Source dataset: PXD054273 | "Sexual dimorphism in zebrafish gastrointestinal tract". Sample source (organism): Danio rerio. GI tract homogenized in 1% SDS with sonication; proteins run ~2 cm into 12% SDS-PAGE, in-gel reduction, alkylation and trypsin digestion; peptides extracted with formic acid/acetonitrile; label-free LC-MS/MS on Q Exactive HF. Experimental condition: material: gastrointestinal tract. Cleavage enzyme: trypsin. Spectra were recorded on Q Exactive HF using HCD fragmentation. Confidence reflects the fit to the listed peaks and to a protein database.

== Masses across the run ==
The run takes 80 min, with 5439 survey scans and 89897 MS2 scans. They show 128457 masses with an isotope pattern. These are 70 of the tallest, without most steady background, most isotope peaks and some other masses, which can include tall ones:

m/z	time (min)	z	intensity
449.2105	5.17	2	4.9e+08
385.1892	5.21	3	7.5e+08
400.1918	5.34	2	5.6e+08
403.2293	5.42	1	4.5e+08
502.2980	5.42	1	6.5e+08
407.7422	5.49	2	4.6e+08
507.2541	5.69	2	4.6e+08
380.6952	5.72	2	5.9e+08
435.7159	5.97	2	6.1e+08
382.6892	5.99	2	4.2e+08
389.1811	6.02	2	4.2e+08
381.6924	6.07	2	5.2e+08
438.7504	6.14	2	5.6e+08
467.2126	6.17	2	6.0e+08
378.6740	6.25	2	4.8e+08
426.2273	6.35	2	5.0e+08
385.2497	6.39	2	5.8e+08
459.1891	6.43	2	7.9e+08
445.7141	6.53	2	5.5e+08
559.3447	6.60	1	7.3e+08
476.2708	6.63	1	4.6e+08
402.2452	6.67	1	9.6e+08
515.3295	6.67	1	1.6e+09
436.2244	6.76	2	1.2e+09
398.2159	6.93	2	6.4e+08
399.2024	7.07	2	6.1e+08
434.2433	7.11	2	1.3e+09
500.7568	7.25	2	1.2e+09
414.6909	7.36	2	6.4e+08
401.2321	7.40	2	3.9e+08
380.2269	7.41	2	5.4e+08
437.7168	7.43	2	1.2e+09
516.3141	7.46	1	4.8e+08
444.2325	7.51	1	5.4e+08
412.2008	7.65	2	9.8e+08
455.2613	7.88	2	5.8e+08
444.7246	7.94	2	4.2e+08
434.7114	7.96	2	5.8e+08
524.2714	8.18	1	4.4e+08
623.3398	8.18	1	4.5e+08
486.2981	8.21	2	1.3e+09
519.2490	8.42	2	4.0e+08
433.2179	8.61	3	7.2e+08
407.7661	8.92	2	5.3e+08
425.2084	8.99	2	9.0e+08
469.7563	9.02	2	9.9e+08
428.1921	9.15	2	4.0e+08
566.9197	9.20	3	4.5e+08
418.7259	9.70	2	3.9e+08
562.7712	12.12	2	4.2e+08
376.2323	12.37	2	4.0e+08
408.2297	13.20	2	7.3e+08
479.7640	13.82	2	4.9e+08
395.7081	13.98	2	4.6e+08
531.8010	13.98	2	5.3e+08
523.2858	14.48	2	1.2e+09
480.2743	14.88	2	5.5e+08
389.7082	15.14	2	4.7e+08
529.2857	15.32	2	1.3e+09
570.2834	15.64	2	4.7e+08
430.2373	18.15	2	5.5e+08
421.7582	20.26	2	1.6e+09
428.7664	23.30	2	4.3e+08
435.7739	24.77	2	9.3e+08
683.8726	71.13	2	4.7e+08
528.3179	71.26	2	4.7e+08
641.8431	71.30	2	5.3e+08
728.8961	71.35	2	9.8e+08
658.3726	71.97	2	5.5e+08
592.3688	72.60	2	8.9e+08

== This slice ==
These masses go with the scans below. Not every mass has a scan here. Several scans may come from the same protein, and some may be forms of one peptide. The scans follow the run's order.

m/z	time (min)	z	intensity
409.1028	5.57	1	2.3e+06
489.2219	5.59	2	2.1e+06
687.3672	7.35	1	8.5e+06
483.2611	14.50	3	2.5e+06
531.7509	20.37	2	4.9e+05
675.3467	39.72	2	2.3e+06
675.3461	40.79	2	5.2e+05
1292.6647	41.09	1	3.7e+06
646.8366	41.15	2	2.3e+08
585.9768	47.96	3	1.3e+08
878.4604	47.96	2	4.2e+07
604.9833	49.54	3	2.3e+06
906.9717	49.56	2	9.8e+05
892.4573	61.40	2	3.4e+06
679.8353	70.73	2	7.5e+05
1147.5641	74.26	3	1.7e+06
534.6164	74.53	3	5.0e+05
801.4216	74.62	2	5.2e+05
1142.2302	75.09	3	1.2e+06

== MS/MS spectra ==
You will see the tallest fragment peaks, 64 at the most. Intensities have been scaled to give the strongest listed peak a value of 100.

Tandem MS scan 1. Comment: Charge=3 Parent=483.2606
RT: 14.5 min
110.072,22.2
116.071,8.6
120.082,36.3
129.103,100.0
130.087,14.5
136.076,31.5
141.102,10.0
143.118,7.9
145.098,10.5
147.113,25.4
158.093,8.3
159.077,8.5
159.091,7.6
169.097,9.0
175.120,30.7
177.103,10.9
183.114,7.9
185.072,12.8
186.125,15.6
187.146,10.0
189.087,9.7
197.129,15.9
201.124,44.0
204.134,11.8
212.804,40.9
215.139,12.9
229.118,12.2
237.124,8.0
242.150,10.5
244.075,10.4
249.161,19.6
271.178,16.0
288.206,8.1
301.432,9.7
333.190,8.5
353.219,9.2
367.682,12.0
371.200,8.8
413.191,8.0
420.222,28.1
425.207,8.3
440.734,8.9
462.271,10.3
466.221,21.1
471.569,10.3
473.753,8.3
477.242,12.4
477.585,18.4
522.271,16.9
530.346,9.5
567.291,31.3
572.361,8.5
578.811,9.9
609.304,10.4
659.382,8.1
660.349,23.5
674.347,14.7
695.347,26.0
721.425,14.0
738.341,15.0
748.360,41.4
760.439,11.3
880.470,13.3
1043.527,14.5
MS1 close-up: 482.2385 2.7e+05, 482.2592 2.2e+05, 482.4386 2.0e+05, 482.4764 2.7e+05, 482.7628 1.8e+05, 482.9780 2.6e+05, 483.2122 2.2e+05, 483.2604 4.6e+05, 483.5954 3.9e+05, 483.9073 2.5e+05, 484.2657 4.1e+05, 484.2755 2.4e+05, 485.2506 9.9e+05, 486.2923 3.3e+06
Matched peaks: 175.120 (y1); 333.190 (y3); 420.222 (y4); 567.291 (y5); 695.347 (y6); 880.470 (y7); 440.734 (y7++); 1043.527 (y8); 522.271 (y8++); 578.811 (y9++); 660.349 (y10++); 158.093 (y1-NH3); 477.585 (precursor-NH3+++); 462.271 (int IYK(cam)); 120.082 (imm(F)); 136.076 (imm(Y))
Best candidate: KYIYK(cam)QFSASR
Estimated probability: 90%

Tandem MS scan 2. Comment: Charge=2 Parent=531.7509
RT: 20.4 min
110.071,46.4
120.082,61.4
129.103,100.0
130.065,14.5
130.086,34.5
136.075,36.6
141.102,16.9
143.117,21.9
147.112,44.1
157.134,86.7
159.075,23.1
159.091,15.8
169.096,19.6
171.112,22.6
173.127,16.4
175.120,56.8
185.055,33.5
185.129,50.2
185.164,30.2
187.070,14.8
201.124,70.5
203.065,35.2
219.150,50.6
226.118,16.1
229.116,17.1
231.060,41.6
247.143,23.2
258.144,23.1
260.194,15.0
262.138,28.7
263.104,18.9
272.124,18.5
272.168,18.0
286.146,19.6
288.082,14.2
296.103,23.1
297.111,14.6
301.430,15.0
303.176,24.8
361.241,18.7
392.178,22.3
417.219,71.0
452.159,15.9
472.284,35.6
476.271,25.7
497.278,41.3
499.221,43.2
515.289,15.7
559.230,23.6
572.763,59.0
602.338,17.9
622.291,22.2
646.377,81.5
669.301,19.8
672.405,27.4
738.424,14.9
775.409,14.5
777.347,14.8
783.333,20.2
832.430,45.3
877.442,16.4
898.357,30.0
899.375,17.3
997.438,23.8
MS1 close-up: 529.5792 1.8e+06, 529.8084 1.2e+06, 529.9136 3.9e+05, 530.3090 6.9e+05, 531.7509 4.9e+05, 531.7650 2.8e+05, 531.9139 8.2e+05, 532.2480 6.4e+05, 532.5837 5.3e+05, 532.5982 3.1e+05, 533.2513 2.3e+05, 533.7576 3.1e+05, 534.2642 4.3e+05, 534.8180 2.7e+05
Matched peaks: 147.112 (y1); 260.194 (y2); 361.241 (y3); 476.271 (y4); 646.377 (y6); 775.409 (y7); 832.430 (y8); 231.060 (b2); 288.082 (b3); 129.103 (y1-H2O); 130.086 (y1-NH3); 898.357 (b9-H2O); 203.065 (a2)
Best candidate: DDGEGIDTLK
Estimated probability: 99%

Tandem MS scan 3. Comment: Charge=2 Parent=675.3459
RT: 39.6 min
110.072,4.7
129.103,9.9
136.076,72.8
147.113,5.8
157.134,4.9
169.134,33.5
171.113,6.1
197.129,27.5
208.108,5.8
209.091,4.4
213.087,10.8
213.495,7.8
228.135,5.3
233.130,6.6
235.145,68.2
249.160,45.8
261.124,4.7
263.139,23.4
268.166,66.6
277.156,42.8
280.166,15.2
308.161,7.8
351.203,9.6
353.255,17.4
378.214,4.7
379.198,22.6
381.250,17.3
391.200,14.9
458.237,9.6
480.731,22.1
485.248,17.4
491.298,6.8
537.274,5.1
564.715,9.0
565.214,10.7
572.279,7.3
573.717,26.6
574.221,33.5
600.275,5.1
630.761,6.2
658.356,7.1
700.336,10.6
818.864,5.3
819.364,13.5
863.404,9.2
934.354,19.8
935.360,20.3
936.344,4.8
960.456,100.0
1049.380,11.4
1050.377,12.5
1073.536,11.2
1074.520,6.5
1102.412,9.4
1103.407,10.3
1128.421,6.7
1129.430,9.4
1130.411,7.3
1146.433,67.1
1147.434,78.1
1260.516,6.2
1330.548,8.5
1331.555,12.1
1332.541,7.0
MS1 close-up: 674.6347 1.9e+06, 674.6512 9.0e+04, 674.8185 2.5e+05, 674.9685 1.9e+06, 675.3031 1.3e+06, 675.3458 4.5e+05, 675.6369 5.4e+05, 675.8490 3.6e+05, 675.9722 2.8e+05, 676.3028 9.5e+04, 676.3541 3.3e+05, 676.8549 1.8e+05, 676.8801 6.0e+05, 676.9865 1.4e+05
Matched peaks: 458.237 (y3); 572.279 (y4); 700.336 (y5); 863.404 (y6); 960.456 (y7); 480.731 (y7++); 1073.536 (y8); 537.274 (y8++); 277.156 (b2); 249.160 (a2); 600.275 (int PYQNP); 136.076 (imm(Y))
Best candidate: YIIPYQNPE(cam)R
Estimated probability: 70%
Close rivals: none of these, probability 30%

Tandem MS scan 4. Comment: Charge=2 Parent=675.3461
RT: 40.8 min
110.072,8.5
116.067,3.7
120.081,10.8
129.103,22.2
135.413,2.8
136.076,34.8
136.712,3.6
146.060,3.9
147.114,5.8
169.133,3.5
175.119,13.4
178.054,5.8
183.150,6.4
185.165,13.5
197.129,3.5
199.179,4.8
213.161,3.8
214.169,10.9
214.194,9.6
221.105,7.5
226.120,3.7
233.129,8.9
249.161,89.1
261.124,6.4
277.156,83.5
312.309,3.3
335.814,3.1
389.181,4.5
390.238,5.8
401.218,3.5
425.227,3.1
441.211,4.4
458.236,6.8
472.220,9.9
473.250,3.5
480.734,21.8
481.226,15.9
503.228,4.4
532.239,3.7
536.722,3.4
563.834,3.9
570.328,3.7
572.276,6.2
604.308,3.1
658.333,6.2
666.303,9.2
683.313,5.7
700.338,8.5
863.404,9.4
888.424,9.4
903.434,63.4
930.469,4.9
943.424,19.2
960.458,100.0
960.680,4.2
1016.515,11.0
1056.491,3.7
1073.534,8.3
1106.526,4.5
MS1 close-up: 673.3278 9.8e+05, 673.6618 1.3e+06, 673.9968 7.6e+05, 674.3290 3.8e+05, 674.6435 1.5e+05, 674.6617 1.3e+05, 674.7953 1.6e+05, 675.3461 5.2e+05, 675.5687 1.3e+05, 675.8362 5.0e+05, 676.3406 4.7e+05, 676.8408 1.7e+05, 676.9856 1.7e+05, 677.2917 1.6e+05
Matched peaks: 175.119 (y1); 458.236 (y3); 572.276 (y4); 700.338 (y5); 863.404 (y6); 960.458 (y7); 480.734 (y7++); 1073.534 (y8); 277.156 (b2); 390.238 (b3); 441.211 (y3-NH3); 683.313 (y5-NH3); 943.424 (y7-NH3); 472.220 (y7-NH3++); 249.161 (a2); 233.129 (int PY-CO); 261.124 (int PY); 389.181 (int PYQ); 503.228 (int PYQN); 136.076 (imm(Y))
Best candidate: YIIPYQNPE(cam)R
Estimated probability: 75%
Close rivals: none of these, probability 25%

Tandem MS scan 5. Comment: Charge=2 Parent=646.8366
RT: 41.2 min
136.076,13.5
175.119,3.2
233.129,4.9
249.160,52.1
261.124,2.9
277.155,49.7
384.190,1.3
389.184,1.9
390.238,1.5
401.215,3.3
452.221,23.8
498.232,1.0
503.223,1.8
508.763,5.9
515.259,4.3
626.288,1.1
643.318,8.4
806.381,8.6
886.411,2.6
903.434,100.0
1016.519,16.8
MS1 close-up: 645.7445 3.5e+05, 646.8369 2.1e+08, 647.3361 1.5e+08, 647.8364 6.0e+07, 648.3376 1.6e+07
Matched peaks: 175.119 (y1); 401.215 (y3); 515.259 (y4); 643.318 (y5); 806.381 (y6); 903.434 (y7); 452.221 (y7++); 1016.519 (y8); 508.763 (y8++); 277.155 (b2); 390.238 (b3); 384.190 (y3-NH3); 498.232 (y4-NH3); 626.288 (y5-NH3); 886.411 (y7-NH3); 249.160 (a2); 233.129 (int PY-CO); 261.124 (int PY); 389.184 (int PYQ); 503.223 (int PYQN); 136.076 (imm(Y))
Best candidate: YIIPYQNPER
Estimated probability: 99%

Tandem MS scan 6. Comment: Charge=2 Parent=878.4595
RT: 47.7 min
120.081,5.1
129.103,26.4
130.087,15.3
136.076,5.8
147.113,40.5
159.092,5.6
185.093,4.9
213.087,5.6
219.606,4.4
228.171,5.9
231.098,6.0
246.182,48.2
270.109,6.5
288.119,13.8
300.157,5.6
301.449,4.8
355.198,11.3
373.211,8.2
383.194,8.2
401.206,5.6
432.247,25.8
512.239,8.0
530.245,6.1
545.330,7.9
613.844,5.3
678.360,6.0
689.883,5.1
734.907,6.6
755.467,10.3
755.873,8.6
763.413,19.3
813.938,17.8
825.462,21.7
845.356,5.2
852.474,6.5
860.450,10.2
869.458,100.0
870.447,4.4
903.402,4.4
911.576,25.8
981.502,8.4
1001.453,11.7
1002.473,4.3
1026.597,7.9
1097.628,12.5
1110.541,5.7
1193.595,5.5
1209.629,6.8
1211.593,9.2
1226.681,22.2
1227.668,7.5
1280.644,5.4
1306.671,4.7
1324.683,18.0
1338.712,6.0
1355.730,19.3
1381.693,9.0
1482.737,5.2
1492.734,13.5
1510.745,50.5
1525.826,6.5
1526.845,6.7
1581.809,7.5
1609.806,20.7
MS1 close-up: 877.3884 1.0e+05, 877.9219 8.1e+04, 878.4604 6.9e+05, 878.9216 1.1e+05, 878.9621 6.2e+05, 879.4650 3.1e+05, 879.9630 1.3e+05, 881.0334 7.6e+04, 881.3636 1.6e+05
Matched peaks: 147.113 (y1); 246.182 (y2); 432.247 (y4); 545.330 (y5); 755.467 (y7); 911.576 (y8); 1026.597 (y9); 1097.628 (y10); 1226.681 (y11); 613.844 (y11++); 1355.730 (y12); 678.360 (y12++); 734.907 (y13++); 1525.826 (y14); 763.413 (y14++); 813.938 (y15++); 231.098 (b2); 288.119 (b3); 401.206 (b4); 530.245 (b5); 845.356 (b8); 1001.453 (b9); 1211.593 (b11); 1324.683 (b12); 1381.693 (b13); 1510.745 (b14); 755.873 (b14++); 1609.806 (b15); 129.103 (y1-H2O); 130.087 (y1-NH3); 228.171 (y2-H2O); 1338.712 (y12-NH3); 213.087 (b2-H2O); 270.109 (b3-H2O); 383.194 (b4-H2O); 512.239 (b5-H2O); 1193.595 (b11-H2O); 1306.671 (b12-H2O); 1492.734 (b14-H2O); 373.211 (a4); 1482.737 (a14); 1581.809 (a15); 869.458 (precursor-H2O++); 300.157 (int GLE)
Best candidate: ETGLEEADRPLLGEVK
Estimated probability: 99%

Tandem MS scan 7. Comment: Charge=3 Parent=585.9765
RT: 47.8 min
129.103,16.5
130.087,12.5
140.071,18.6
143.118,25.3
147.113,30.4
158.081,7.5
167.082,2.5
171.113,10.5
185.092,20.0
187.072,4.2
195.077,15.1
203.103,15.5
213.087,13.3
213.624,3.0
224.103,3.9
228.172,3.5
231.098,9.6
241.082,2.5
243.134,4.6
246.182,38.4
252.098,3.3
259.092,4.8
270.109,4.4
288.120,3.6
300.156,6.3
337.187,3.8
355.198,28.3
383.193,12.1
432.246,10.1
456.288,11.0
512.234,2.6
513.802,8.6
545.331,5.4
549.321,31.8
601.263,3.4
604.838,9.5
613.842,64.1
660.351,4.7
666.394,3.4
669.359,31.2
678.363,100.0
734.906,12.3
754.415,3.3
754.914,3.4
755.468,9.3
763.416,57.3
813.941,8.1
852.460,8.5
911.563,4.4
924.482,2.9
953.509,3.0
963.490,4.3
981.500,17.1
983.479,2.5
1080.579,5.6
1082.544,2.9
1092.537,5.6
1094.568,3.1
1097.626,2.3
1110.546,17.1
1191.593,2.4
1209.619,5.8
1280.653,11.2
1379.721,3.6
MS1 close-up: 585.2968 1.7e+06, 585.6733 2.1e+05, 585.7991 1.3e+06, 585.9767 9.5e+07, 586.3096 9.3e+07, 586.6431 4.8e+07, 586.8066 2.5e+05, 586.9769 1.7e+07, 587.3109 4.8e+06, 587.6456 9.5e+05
Same neutral mass as scan 6, in a different charge state and at about the same time. Recurring here: that scan's y7, y8, y10, y11++, y12++, y13++, y14++ and y15++.
Matched peaks: 147.113 (y1); 246.182 (y2); 432.246 (y4); 545.331 (y5); 755.468 (y7); 911.563 (y8); 456.288 (y8++); 513.802 (y9++); 1097.626 (y10); 549.321 (y10++); 613.842 (y11++); 678.363 (y12++); 734.906 (y13++); 763.416 (y14++); 813.941 (y15++); 231.098 (b2); 288.120 (b3); 129.103 (y1-H2O); 130.087 (y1-NH3); 228.172 (y2-H2O); 604.838 (y11-H2O++); 669.359 (y12-H2O++); 754.415 (y14-H2O++); 213.087 (b2-H2O); 270.109 (b3-H2O); 383.193 (b4-H2O); 512.234 (b5-H2O); 203.103 (a2); 143.118 (int GL-CO); 171.113 (int GL); 187.072 (int AD); 241.082 (int EE-H2O); 243.134 (int LE); 259.092 (int EE); 300.156 (int GLE); 754.914 (y14-H2O++ isotope)
Best candidate: ETGLEEADRPLLGEVK
Estimated probability: 99%

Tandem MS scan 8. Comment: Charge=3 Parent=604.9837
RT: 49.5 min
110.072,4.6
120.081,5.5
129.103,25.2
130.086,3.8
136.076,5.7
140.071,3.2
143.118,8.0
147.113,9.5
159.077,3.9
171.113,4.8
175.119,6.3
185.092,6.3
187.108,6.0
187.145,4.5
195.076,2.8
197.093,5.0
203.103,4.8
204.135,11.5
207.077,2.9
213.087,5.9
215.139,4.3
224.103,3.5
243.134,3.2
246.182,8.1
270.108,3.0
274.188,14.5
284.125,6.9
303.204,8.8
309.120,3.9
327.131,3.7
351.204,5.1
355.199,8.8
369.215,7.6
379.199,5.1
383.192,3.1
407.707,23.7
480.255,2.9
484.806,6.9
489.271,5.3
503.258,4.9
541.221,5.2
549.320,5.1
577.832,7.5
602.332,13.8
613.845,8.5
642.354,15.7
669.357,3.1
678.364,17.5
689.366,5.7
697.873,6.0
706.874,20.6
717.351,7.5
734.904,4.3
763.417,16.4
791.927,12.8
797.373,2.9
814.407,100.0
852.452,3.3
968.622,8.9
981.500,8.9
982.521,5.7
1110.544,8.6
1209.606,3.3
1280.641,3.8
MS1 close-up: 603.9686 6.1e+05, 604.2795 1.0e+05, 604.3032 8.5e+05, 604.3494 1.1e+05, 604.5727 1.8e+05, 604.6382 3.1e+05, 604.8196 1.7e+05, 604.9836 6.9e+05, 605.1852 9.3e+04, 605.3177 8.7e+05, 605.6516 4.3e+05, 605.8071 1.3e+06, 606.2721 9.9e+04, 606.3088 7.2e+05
Relative to scan 7, this peptide measures about 57.02 Da heavier. Recurring here: that scan's y1 and y2. Moved by the same mass, divided by the ion's charge: that scan's y4 to 489.271, y10++ to 577.832, y11++ to 642.354, y12++ to 706.874, y13++ to 763.417.
Matched peaks: 147.113 (y1); 246.182 (y2); 489.271 (y4); 577.832 (y10++); 642.354 (y11++); 706.874 (y12++); 763.417 (y13++); 791.927 (y14++); 129.103 (y1-H2O); 130.086 (y1-NH3); 697.873 (y12-H2O++); 213.087 (b2-H2O); 270.108 (b3-H2O); 383.192 (b4-H2O); 203.103 (a2)
Best candidate: ETGLEEADRPLLGE(cam)VK
Estimated probability: 70%
Close rivals: none of these, probability 30%

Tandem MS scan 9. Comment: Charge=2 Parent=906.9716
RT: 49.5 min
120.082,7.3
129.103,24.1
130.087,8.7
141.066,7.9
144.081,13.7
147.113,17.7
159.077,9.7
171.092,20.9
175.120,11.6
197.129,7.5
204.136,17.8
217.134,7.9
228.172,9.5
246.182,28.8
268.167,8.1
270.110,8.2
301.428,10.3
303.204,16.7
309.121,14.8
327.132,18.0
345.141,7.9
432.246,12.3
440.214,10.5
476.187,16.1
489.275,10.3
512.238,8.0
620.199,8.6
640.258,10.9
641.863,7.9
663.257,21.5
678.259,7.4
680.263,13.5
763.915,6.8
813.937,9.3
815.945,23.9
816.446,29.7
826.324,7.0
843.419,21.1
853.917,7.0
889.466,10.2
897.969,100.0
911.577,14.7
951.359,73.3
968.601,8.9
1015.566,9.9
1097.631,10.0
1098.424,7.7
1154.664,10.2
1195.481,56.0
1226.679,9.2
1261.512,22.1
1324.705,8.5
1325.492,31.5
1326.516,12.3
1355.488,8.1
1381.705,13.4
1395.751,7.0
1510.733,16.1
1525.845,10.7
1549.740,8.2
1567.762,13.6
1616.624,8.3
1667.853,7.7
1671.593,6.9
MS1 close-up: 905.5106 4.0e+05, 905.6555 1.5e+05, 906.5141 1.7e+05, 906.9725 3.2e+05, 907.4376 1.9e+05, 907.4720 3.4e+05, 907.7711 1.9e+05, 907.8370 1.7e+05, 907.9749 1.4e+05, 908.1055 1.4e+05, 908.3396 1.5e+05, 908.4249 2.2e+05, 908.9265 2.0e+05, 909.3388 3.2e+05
Compared with scan 7, the neutral mass is about 57.02 Da heavier. Shared peaks include scan 7's y1, y2, y4, y8, y10 and y15++. Moved by the same mass: scan 7's b3 to 345.141.
Matched peaks: 147.113 (y1); 246.182 (y2); 432.246 (y4); 911.577 (y8); 1097.631 (y10); 1226.679 (y11); 1525.845 (y14); 813.937 (y15++); 345.141 (b3); 1381.705 (b12); 1567.762 (b14); 129.103 (y1-H2O); 130.087 (y1-NH3); 228.172 (y2-H2O); 270.110 (b2-H2O); 327.132 (b3-H2O); 440.214 (b4-H2O); 1549.740 (b14-H2O); 159.077 (a1); 897.969 (precursor-H2O++)
Best candidate: E(cam)TGLEEADRPLLGEVK
Estimated probability: 60%
Close rivals: (cam)-ETGLEEADRPLLGEVK, probability 30%

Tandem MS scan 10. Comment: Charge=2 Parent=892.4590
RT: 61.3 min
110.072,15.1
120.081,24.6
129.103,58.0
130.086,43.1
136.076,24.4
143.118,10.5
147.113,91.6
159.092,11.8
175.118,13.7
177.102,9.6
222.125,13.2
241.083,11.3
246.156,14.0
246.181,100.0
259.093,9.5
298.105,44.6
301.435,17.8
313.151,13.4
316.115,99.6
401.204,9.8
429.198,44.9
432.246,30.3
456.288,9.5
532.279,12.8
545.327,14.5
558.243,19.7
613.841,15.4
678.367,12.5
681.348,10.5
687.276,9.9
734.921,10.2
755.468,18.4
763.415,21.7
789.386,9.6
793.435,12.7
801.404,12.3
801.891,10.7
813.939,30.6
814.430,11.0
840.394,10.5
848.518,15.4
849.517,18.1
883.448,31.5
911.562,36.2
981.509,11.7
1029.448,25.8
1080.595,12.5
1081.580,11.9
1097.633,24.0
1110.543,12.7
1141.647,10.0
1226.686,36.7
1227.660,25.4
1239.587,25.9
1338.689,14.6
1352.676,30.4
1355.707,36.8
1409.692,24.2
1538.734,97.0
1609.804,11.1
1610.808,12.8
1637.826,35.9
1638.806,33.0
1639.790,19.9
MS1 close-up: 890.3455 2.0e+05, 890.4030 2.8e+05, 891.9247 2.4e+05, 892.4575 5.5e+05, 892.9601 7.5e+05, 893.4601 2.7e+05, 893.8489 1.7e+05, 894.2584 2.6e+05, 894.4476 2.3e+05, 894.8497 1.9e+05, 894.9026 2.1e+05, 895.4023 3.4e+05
Against scan 7, the neutral mass is about 28.00 Da heavier. The peaks in common include scan 7's y7, y8, y8++, y10, y11++, y12++, y14++ and y15++. Shifted by that mass: scan 7's b2 to 259.093, b3 to 316.115.
Matched peaks: 147.113 (y1); 246.181 (y2); 432.246 (y4); 545.327 (y5); 755.468 (y7); 911.562 (y8); 456.288 (y8++); 1097.633 (y10); 1226.686 (y11); 613.841 (y11++); 1355.707 (y12); 678.367 (y12++); 763.415 (y14++); 813.939 (y15++); 259.093 (b2); 316.115 (b3); 429.198 (b4); 558.243 (b5); 1029.448 (b9); 1239.587 (b11); 1352.676 (b12); 1409.692 (b13); 1538.734 (b14); 129.103 (y1-H2O); 130.086 (y1-NH3); 1338.689 (y12-NH3); 241.083 (b2-H2O); 298.105 (b3-H2O); 401.204 (a4); 883.448 (precursor-H2O++)
Best candidate: (fo)-ETGLEEADRPLLGEVK
Estimated probability: 90%

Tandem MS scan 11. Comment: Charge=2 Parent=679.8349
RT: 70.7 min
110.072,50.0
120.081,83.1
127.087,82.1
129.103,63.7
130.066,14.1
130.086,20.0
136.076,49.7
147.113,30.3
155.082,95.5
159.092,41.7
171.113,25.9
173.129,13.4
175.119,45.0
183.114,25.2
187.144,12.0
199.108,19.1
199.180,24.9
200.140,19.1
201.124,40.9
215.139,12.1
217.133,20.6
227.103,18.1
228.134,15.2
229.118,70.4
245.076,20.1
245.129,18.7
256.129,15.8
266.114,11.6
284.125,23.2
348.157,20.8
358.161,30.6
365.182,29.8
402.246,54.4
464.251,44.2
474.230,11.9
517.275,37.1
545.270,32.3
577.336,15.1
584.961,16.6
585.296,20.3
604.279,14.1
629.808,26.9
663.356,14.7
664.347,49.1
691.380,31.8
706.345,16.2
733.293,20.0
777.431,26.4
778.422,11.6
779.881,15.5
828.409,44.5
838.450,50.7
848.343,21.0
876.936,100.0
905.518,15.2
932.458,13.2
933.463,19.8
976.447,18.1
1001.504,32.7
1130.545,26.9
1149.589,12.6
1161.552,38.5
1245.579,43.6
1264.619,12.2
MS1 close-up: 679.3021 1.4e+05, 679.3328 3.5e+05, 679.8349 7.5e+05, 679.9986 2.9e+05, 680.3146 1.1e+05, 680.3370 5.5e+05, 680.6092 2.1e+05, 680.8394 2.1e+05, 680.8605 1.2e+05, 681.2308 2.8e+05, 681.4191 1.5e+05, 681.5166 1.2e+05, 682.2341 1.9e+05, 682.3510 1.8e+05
Matched peaks: 147.113 (y1); 365.182 (y2); 464.251 (y3); 577.336 (y4); 691.380 (y5); 838.450 (y6); 1001.504 (y7); 1130.545 (y8); 1245.579 (y9); 229.118 (b2); 358.161 (b3); 129.103 (y1-H2O); 130.086 (y1-NH3); 348.157 (y2-NH3); 201.124 (a2); 545.270 (int NIVW(diox)); 120.081 (imm(F)); 136.076 (imm(Y)); 159.092 (imm(W))
Best candidate: IDEYFNIVW(diox)K
Estimated probability: 90%

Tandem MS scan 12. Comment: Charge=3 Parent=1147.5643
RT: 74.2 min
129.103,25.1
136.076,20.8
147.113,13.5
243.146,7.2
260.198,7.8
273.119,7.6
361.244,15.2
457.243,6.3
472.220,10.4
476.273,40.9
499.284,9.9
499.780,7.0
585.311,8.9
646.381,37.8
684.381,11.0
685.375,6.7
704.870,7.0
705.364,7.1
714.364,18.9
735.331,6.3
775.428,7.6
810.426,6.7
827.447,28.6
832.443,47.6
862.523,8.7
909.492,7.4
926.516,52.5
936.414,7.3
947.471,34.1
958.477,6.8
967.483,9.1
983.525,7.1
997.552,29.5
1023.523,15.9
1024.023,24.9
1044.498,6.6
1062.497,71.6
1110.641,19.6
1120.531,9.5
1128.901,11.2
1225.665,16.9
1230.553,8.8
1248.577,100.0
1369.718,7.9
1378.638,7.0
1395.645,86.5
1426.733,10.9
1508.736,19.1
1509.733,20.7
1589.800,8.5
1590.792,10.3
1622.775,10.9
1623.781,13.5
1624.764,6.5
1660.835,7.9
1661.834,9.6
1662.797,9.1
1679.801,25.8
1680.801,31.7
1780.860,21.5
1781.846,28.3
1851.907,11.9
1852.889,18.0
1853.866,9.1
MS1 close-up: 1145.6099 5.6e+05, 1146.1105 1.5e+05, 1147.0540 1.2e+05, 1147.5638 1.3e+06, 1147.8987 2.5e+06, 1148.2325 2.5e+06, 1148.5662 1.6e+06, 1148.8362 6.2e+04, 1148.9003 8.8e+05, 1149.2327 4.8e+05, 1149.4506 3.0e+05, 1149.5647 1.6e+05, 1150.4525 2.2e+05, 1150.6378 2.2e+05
Relative to scan 2, this peptide measures about 2378.18 Da heavier. Shared peaks include scan 2's y1, y2, y3, y4, y6 and y8.
Matched peaks: 147.113 (y1); 260.198 (y2); 361.244 (y3); 476.273 (y4); 646.381 (y6); 775.428 (y7); 832.443 (y8); 947.471 (y9); 1062.497 (y10); 1248.577 (y11); 1395.645 (y12); 1508.736 (y13); 1622.775 (y14); 1679.801 (y15); 243.146 (b2); 714.364 (b6); 827.447 (b7); 926.516 (b8); 997.552 (b9); 499.284 (b9++); 1110.641 (b10); 1225.665 (b11); 1369.718 (b13); 1426.733 (b14); 1589.800 (b15); 1660.835 (b16); 1023.523 (b20++); 129.103 (y1-H2O); 810.426 (b7-NH3); 862.523 (b8-CH4SO); 909.492 (b8-NH3); 704.870 (b14-H2O++); 705.364 (b14-NH3++); 273.119 (int TGN); 472.220 (int PM(ox)NL); 585.311 (int PM(ox)NLL); 684.381 (int PM(ox)NLLV); 136.076 (imm(Y)); 1024.023 (b20++ isotope); 1509.733 (y13 isotope); 1590.792 (b15 isotope); 1623.781 (y14 isotope); 1661.834 (b16 isotope); 1680.801 (y15 isotope)
Best candidate: KNPM(ox)NLLVALDGSGYATGNLFWDDGEGIDTLK
Estimated probability: 99%

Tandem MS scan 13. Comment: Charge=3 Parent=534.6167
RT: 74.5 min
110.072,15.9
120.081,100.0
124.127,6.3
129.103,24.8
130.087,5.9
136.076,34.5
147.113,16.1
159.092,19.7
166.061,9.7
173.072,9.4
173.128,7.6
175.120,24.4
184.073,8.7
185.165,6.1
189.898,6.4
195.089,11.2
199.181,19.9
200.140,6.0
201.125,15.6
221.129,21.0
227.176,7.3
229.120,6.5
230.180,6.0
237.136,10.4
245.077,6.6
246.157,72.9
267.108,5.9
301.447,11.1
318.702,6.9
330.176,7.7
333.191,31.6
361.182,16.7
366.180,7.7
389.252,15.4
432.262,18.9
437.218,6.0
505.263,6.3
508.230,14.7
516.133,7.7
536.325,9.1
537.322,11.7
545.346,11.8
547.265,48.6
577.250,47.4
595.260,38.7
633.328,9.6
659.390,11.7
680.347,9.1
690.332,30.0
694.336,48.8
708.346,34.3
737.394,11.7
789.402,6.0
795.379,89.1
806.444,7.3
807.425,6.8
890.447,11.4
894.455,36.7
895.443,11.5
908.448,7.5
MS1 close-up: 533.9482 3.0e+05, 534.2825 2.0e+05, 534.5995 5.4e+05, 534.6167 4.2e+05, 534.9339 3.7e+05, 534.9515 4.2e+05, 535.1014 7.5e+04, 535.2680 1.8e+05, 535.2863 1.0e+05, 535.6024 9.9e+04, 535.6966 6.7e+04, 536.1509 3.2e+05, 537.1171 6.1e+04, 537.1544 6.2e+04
Matched peaks: 147.113 (y1); 333.191 (y2); 432.262 (y3); 545.346 (y4); 659.390 (y5); 389.252 (b3); 633.328 (b5); 129.103 (y1-H2O); 130.087 (y1-NH3); 120.081 (imm(F)); 136.076 (imm(Y)); 159.092 (imm(W))
Best candidate: FKIDEYFNIVWK
Estimated probability: 98%
Likely co-fragmented peptide: GHGAGGASIVTFWDAR (3+, m/z 534.60): 175.120 (y1); 195.089 (b2); 246.157 (y2); 361.182 (y3); 508.230 (b7); 547.265 (y4); 595.260 (b8); 694.336 (y5); 708.346 (b9); 795.379 (y6); 894.455 (y7)

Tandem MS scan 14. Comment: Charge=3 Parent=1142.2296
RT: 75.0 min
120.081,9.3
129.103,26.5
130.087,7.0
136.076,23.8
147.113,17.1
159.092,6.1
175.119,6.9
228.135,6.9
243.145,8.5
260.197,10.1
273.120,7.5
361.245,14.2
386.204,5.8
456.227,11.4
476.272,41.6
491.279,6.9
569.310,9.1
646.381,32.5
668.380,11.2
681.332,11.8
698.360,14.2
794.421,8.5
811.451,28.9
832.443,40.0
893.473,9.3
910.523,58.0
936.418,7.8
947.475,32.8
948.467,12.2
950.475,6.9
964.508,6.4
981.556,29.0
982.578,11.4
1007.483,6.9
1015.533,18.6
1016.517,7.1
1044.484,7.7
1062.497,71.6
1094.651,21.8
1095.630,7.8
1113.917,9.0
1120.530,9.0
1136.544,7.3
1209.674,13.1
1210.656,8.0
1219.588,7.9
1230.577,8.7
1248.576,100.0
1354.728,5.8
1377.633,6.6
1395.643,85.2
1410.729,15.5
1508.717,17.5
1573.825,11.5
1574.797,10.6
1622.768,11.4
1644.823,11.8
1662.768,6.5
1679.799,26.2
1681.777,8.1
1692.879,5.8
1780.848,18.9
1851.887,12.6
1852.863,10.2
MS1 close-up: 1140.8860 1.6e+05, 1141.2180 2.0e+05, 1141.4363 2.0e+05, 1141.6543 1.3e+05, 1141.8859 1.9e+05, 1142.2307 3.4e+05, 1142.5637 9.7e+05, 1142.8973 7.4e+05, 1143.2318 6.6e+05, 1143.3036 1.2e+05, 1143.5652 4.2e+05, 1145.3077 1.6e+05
Relative to scan 12, the neutral mass is about 16.00 Da lighter. The peaks in common include scan 12's y8, y9, y10, y11, y12, y13, y14 and y15. Shifted by that mass, divided by the ion's charge: scan 12's b6 to 698.360, b7 to 811.451, b8 to 910.523, b9 to 981.556, b9++ to 491.279.
Matched peaks: 147.113 (y1); 260.197 (y2); 361.245 (y3); 476.272 (y4); 646.381 (y6); 832.443 (y8); 947.475 (y9); 1062.497 (y10); 1248.576 (y11); 1395.643 (y12); 1508.717 (y13); 1622.768 (y14); 1679.799 (y15); 1780.848 (y16); 1851.887 (y17); 243.145 (b2); 698.360 (b6); 811.451 (b7); 910.523 (b8); 981.556 (b9); 491.279 (b9++); 1094.651 (b10); 1209.674 (b11); 1410.729 (b14); 1573.825 (b15); 1644.823 (b16); 1015.533 (b20++); 129.103 (y1-H2O); 130.087 (y1-NH3); 1044.484 (y10-H2O); 1230.577 (y11-H2O); 1377.633 (y12-H2O); 1662.768 (y15-NH3); 681.332 (b6-NH3); 794.421 (b7-NH3); 950.475 (b19-NH3++); 1136.544 (precursor-NH3+++); 228.135 (int NL); 273.120 (int TGN); 386.204 (int TGNL); 456.227 (int PMNL); 569.310 (int PMNLL); 668.380 (int PMNLLV); 120.081 (imm(F)); 136.076 (imm(Y)); 159.092 (imm(W))
Best candidate: KNPMNLLVALDGSGYATGNLFWDDGEGIDTLK
Estimated probability: 99%

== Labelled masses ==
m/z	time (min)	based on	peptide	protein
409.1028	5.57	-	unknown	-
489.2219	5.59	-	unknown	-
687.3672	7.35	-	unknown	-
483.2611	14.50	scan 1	KYIYK(cam)QFSASR	Sucrase-isomaltase, intestinal (A0AC58HWA7)
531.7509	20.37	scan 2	DDGEGIDTLK	Sucrase-isomaltase, intestinal (A0AC58HWA7)
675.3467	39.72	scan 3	YIIPYQNPE(cam)R (uncertain)	Sucrase-isomaltase, intestinal (A0AC58HWA7), if the peptide is right
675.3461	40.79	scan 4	YIIPYQNPE(cam)R (uncertain)	Sucrase-isomaltase, intestinal (A0AC58HWA7), if the peptide is right
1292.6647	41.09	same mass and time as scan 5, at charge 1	YIIPYQNPER	Sucrase-isomaltase, intestinal (A0AC58HWA7)
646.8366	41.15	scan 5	YIIPYQNPER	Sucrase-isomaltase, intestinal (A0AC58HWA7)
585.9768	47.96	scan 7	ETGLEEADRPLLGEVK	Sucrase-isomaltase, intestinal (A0AC58HWA7)
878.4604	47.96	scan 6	ETGLEEADRPLLGEVK	Sucrase-isomaltase, intestinal (A0AC58HWA7)
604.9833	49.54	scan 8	ETGLEEADRPLLGE(cam)VK (uncertain)	Sucrase-isomaltase, intestinal (A0AC58HWA7), if the peptide is right
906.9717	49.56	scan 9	E(cam)TGLEEADRPLLGEVK (site uncertain)	Sucrase-isomaltase, intestinal (A0AC58HWA7)
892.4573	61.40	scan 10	(fo)-ETGLEEADRPLLGEVK	Sucrase-isomaltase, intestinal (A0AC58HWA7)
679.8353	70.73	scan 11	IDEYFNIVW(diox)K	Sucrase-isomaltase, intestinal (A0AC58HWA7)
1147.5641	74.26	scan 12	KNPM(ox)NLLVALDGSGYATGNLFWDDGEGIDTLK	Sucrase-isomaltase, intestinal (A0AC58HWA7)
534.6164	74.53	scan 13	FKIDEYFNIVWK	Sucrase-isomaltase, intestinal (A0AC58HWA7)
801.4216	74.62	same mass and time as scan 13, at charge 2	FKIDEYFNIVWK	Sucrase-isomaltase, intestinal (A0AC58HWA7)
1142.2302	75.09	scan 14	KNPMNLLVALDGSGYATGNLFWDDGEGIDTLK	Sucrase-isomaltase, intestinal (A0AC58HWA7)

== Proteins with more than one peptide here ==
- Scans 1, 2, 5, 6, 7, 9, 10, 11, 12, 13 and 14: 7 peptides of Sucrase-isomaltase, intestinal (si, A0AC58HWA7). These scans cover residues 1672-1681, 1688-1719, 1722-1732, 1740-1755 and 1798-1809 of its 1809 residues. Scans 3, 4 and 8 may belong here too.